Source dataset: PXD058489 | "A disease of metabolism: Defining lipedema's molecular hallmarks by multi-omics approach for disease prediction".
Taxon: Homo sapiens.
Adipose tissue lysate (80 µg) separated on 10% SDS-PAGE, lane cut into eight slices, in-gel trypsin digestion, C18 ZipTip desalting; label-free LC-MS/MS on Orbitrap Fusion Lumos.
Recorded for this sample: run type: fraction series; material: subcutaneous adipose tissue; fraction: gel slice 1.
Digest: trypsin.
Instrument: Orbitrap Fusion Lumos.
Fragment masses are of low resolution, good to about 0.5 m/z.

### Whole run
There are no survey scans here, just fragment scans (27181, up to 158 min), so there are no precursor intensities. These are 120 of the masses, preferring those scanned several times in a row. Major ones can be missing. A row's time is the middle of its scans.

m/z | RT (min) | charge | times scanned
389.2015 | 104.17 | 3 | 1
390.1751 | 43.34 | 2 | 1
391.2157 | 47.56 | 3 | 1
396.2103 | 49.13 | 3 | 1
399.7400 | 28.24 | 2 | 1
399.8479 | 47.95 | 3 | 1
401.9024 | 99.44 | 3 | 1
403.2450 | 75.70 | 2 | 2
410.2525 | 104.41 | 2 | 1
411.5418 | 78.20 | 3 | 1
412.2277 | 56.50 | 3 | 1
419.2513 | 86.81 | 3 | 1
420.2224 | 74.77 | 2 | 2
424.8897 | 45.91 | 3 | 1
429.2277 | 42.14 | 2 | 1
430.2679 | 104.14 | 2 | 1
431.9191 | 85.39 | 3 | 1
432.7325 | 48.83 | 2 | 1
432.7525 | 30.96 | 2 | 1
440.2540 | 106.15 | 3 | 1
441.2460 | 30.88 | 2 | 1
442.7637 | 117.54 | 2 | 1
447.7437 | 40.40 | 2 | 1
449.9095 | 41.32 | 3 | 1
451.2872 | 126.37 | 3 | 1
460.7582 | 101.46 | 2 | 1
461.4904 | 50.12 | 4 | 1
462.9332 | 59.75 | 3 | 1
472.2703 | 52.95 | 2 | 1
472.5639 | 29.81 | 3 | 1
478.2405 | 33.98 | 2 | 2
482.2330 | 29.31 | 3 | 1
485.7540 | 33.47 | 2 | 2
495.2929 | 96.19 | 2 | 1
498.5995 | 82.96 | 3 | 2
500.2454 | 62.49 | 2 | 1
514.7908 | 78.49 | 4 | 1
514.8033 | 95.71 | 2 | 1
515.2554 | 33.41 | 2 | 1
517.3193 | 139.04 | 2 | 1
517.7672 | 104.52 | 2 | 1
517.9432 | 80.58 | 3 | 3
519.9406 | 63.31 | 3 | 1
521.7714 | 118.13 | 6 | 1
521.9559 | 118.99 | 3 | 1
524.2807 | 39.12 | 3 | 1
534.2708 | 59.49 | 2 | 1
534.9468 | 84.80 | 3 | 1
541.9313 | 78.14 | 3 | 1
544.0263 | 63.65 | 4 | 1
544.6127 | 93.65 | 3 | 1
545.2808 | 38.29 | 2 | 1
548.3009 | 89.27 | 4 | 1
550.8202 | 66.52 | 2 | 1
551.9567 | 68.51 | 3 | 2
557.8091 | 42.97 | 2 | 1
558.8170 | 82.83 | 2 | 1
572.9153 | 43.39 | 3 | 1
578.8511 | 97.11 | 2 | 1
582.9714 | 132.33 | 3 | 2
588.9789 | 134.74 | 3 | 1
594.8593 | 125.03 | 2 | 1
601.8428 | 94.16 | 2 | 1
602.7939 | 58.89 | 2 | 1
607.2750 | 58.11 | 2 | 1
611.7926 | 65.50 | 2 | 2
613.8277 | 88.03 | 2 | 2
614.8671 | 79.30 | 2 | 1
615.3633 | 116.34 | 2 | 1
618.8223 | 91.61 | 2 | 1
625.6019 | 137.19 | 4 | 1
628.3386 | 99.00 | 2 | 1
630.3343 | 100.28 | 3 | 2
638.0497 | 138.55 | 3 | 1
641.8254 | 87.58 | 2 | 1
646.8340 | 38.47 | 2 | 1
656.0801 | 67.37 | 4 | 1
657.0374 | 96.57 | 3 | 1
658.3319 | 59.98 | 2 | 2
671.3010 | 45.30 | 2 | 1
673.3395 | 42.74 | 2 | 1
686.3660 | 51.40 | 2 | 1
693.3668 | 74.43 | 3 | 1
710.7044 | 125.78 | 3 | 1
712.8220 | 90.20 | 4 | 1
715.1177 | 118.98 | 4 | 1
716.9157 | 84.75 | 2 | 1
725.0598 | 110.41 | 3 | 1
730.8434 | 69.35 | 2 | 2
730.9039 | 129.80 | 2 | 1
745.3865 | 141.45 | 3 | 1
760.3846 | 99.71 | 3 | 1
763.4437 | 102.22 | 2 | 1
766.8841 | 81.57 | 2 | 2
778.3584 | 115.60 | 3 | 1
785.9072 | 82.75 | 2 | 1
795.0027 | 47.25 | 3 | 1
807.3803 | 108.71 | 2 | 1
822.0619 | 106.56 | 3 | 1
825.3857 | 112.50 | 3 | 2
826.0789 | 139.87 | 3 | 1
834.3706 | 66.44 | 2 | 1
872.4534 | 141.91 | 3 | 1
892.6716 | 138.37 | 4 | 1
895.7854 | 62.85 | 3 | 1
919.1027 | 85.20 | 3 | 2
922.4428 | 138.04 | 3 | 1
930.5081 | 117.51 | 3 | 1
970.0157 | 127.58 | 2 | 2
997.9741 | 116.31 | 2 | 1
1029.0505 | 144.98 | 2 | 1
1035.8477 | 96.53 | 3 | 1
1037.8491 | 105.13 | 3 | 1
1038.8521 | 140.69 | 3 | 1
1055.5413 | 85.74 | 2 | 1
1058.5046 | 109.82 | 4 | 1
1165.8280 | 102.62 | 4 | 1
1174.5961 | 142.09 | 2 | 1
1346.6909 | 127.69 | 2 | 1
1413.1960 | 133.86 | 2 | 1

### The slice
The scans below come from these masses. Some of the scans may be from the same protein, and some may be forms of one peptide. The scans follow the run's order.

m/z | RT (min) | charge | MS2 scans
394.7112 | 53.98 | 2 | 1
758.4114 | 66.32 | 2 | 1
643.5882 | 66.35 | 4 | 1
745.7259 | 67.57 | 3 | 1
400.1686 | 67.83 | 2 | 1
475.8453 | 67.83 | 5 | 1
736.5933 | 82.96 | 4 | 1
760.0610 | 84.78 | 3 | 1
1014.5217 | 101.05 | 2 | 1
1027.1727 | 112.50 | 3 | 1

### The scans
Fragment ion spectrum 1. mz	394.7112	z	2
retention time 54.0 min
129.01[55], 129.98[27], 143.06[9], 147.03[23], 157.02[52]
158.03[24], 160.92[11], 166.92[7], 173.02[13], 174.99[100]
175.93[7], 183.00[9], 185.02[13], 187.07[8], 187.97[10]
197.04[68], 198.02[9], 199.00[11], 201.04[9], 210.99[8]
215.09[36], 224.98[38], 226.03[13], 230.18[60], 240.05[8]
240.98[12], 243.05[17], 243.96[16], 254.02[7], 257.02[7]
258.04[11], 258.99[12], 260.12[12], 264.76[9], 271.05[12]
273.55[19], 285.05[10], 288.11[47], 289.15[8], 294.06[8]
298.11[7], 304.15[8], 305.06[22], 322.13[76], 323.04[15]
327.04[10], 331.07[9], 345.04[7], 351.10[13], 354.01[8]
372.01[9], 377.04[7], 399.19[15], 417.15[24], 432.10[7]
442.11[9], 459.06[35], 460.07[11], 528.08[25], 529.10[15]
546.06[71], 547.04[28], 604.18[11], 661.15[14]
What it could be:
#1 EISSQPK 0.70
#2 EAESKPK 0.10
#3 other 0.20
The evidence is split between these peptides.
Protein: SCAN domain-containing protein 3 (SCAND3, Q6R2W3), if the peptide is right
Peak annotations (first sequence): y1-H2O 129.01, y1 147.03, a2 215.09, b2-H2O 224.98, y4²⁺ 230.18, b2 243.05, y3-H2O 354.01, y3 372.01, b4 417.15, y4 459.06, y4+i 460.07, b5-NH3 or y5-H2O 528.08, y5 546.06, y5+i 547.04

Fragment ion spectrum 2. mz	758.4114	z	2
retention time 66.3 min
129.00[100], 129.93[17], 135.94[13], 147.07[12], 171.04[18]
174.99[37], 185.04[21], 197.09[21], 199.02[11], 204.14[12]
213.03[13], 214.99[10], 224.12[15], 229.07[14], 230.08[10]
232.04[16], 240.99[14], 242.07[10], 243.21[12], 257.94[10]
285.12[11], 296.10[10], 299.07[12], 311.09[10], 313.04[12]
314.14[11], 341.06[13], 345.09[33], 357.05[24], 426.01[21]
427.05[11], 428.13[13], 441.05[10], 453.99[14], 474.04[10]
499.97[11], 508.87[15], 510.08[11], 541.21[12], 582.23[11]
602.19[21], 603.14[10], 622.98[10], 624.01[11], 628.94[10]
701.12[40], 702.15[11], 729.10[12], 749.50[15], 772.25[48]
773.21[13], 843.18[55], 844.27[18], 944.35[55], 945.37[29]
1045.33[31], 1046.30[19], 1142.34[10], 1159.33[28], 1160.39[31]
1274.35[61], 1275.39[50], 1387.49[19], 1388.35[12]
What it could be:
#1 KLDNTTAAVQELGR 0.99
Protein: Early endosome antigen 1 (EEA1, Q15075)
Peak annotations: y1 174.99, y2-NH3 214.99, b2-H2O 224.12, y2 232.04, y3 345.09, b3 357.05, b4-NH3 453.99, y4 474.04, y5 602.19, y5+i 603.14, y6 701.12, y6+i 702.15, precursor-H2O²⁺ 749.50, y7 772.25, y7+i 773.21, y8 843.18, y8+i 844.27, y9 944.35, y9+i 945.37, y10 1045.33, y10+i 1046.30, y11-NH3 1142.34, y11 1159.33, y12 1274.35, y12+i 1275.39, y13 1387.49, y13+i 1388.35

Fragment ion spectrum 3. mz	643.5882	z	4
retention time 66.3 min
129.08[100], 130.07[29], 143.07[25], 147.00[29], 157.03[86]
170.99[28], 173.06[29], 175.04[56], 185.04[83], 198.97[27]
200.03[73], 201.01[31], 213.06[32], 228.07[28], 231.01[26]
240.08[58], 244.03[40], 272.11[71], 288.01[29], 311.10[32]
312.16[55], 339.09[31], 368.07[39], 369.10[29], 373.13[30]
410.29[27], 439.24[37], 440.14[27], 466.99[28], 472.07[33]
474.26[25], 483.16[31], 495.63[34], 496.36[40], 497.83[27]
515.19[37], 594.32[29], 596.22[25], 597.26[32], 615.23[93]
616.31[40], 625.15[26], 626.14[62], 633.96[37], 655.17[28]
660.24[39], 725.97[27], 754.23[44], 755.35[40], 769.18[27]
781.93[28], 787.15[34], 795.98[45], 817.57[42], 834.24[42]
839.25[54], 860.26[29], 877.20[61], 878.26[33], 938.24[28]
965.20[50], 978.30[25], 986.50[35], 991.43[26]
What it could be:
#1 LASEAKPAAVAAENEEIGSHIK(+43.01)HR 0.85
#2 other 0.15
Protein: Talin-1 (TLN1, Q9Y490)
Peak annotations: a2 or y1-H2O 157.03, y1 175.04, b2 185.04, a3 244.03, b3 272.11, y2 312.16, a4 373.13, y3 483.16, y12³⁺ 497.83, y4 or b13-H2O²⁺ 596.22, y13²⁺ 781.93, y14²⁺ 817.57, y17²⁺ 938.24, y18²⁺ 986.50, b11-H2O 991.43

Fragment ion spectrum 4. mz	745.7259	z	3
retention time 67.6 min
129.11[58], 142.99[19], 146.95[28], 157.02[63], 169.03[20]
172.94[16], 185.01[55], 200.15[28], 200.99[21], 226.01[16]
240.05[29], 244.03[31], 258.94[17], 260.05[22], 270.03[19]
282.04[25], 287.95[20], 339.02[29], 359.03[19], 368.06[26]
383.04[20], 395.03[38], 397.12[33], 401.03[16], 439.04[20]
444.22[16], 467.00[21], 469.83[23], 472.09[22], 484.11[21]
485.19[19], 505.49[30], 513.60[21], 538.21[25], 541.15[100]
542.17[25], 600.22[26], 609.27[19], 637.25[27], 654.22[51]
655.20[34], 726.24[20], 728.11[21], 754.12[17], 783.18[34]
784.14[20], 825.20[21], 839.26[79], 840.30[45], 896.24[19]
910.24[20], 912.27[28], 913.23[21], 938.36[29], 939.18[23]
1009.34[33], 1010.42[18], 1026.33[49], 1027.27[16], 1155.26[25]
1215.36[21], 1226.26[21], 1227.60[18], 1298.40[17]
What it could be:
#1 LASEAKPAAVAAENEEIGSHIK 0.99
Protein: Talin-1 (TLN1, Q9Y490)
Peak annotations: y1 146.95, a2 157.02, b2 185.01, a3 244.03, y2 260.05, b4-H2O 383.04, y3 397.12, b4 401.03, b10²⁺ 469.83, b5 472.09, y4 484.11, y9²⁺ or y15³⁺ 513.60, y5 541.15, y5+i 542.17, b6 600.22, y6-NH3 637.25, y6 654.22, y7 783.18, y7+i 784.14, b9 839.26, b9+i 840.30, y8 912.27, b10 938.36, b11 1009.34, b11+i 1010.42, y9 1026.33, y9+i 1027.27, y10 1155.26

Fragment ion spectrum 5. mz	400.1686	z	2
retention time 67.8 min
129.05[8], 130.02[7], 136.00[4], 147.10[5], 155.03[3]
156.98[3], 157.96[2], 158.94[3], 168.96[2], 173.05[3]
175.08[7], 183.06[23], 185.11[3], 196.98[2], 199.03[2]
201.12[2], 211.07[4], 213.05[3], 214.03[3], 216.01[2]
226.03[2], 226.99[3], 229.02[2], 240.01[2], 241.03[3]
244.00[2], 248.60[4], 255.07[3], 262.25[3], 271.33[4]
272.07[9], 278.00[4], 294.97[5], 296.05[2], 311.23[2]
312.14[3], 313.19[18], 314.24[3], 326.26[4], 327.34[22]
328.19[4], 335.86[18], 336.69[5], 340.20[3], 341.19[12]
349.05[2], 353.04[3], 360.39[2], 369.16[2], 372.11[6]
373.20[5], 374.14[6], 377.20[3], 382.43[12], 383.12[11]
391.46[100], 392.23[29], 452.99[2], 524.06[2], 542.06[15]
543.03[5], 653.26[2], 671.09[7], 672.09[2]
What it could be:
#1 GAFDDM(+15.99)K 0.90
Protein: Slit homolog 1 protein (SLIT1, O75093)
Peak annotations: y1 147.10, y5-H2O²⁺ 327.34, precursor-H2O²⁺ 391.46

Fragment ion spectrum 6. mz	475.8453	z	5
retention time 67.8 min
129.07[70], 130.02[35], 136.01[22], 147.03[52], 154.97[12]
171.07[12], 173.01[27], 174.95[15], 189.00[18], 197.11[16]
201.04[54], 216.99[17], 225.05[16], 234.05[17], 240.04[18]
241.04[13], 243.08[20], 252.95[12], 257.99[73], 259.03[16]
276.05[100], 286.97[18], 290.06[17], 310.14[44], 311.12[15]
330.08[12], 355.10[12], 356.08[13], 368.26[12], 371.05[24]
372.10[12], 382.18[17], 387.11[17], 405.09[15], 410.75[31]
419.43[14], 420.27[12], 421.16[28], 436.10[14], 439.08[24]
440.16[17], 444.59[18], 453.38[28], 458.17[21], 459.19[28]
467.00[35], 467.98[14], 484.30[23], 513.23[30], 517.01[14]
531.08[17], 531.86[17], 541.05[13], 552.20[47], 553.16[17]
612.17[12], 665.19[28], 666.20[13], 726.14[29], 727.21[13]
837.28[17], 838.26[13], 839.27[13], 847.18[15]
What it could be:
#1 EEKEQHGLQLQSEINQLHSK 0.99
Protein: Early endosome antigen 1 (EEA1, Q15075)
Peak annotations: y1-H2O 129.07, y1 147.03, y2 234.05, y3 371.05, b3 387.11, y4 484.30, y5 612.17, y6 726.14, y6+i 727.21, y7 839.27

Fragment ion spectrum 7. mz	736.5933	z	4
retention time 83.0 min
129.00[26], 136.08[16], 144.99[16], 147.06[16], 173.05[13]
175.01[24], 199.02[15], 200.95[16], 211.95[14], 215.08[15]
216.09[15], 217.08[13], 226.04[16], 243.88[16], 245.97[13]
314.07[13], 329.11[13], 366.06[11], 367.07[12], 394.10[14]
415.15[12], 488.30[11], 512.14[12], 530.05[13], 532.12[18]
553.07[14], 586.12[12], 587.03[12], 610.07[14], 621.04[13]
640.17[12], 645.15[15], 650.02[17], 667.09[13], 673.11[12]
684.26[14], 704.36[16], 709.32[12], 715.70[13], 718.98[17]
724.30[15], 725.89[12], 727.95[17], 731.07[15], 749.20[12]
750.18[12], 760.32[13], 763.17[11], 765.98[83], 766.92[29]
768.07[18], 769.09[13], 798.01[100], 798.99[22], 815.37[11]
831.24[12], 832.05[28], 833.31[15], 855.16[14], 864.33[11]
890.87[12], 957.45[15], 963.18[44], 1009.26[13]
What it could be:
#1 SGASGPENFQVGSMPPAQQQITSGQM(+15.99)HR 0.90
Protein: Talin-1 (TLN1, Q9Y490)
Peak annotations: b2 144.99, y1 175.01, b7 586.12, y4 587.03, y6 731.07, y14²⁺ 798.01

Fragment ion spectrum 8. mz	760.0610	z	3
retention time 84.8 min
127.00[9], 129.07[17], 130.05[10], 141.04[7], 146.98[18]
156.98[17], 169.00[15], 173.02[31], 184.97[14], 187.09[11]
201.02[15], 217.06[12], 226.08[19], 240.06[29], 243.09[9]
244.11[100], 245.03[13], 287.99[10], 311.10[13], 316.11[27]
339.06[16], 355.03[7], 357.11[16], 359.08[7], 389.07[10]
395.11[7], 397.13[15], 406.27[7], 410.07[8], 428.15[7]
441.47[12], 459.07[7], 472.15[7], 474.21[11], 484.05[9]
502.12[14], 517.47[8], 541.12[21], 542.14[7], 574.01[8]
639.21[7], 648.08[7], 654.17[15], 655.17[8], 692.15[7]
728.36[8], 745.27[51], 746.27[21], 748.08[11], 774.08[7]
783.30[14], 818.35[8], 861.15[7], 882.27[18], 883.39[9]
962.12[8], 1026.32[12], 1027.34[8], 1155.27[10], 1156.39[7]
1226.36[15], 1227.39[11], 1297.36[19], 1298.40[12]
Relative to scan 4, the neutral mass is about 43.01 Da heavier. The peaks in common include scan 4's y1, y3, y4, y5, y6, y7, y9 and y10. Moved by the same mass: that scan's b9 to 882.27.
What it could be:
#1 LASEAK(+43.01)PAAVAAENEEIGSHIK 0.85
#2 other 0.15
Protein: Talin-1 (TLN1, Q9Y490)
Peak annotations: y1 146.98, a2 156.98, b2 184.97, y2-NH3 or y4²⁺ 243.09, a3 244.11, y3 397.13, b8²⁺ 406.27, b9²⁺ 441.47, b5 472.15, y4 484.05, y5 541.12, y5+i 542.14, y6 654.17, y6+i 655.17, b15²⁺ 748.08, y7 783.30, y16²⁺ 818.35, b9 882.27, b9+i 883.39, y9 1026.32, y9+i 1027.34, y10 1155.27, y10+i 1156.39, y11 1226.36, y11+i 1227.39, y12 1297.36, y12+i 1298.40

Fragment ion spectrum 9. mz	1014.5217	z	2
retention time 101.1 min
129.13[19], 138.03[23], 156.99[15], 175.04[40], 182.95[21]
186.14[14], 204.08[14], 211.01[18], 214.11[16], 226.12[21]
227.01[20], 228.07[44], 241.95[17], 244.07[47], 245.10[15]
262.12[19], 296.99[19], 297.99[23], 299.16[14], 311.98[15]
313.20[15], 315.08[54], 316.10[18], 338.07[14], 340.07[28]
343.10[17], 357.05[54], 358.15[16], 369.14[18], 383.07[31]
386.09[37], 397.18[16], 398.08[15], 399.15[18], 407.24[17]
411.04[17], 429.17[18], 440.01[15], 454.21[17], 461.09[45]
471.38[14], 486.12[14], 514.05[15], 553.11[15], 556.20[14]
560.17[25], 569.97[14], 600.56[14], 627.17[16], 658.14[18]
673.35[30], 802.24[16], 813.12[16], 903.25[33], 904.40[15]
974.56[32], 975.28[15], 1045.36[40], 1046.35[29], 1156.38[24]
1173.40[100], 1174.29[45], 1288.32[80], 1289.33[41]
What it could be:
#1 LNEAAAGLN(+0.98)QAATELVQASR 0.35
#2 other 0.65
Protein: Talin-1 (TLN1, Q9Y490), if the peptide is right
Peak annotations: y1-H2O 156.99, y1 175.04, b2-NH3 211.01, b2 228.07, y2 262.12, y3-H2O 315.08, b3-NH3 340.07, b3 357.05, b3+i 358.15, b4-NH3 411.04, y4 461.09, b6-NH3 553.11, y5 560.17, b6 569.97, b7 627.17, y6 673.35, y7 802.24, y8 903.25, y8+i 904.40, y9 974.56, y10 1045.36, y10+i 1046.35, y11-NH3 1156.38, y11 1173.40, y11+i 1174.29, y12 1288.32, y12+i 1289.33

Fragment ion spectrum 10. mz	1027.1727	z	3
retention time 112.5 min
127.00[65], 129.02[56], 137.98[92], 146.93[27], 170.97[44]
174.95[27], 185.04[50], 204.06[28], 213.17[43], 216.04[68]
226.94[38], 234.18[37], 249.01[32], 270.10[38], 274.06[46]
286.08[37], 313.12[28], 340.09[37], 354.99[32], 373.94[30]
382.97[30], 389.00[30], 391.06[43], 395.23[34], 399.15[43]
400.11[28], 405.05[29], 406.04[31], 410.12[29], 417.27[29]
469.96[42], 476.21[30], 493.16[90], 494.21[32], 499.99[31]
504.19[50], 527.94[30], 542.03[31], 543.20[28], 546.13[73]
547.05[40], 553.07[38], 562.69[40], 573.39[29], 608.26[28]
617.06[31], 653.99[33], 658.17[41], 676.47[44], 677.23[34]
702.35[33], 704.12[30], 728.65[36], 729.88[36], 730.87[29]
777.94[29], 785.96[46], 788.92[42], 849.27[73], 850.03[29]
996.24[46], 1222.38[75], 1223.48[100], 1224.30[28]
What it could be: not identified

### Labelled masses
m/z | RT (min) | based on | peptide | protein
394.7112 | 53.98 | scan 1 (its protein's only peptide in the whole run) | EISSQPK (uncertain) | SCAND3, if the peptide is right (rests on one peptide)
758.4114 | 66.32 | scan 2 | KLDNTTAAVQELGR | EEA1
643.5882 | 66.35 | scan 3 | LASEAKPAAVAAENEEIGSHIK(+43.01)HR | TLN1
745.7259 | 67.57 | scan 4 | LASEAKPAAVAAENEEIGSHIK | TLN1
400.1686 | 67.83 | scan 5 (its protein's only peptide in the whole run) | GAFDDM(+15.99)K | SLIT1 (rests on one peptide)
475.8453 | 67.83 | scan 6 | EEKEQHGLQLQSEINQLHSK | EEA1
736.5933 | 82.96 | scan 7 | SGASGPENFQVGSMPPAQQQITSGQM(+15.99)HR | TLN1
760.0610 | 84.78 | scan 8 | LASEAK(+43.01)PAAVAAENEEIGSHIK | TLN1
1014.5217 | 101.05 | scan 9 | LNEAAAGLN(+0.98)QAATELVQASR (only a guess) | TLN1, if the peptide is right
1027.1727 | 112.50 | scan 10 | unlabelled | -

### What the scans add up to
- Scans 2 and 6: 2 peptides of Early endosome antigen 1 (EEA1, Q15075). These scans cover residues 403-422 and 1319-1332 of its 1411 residues.
- Scans 3, 4, 7 and 8: 3 peptides of Talin-1 (TLN1, Q9Y490). These scans cover residues 455-482 and 1896-1919 of its 2541 residues. Scan 9 may belong here too.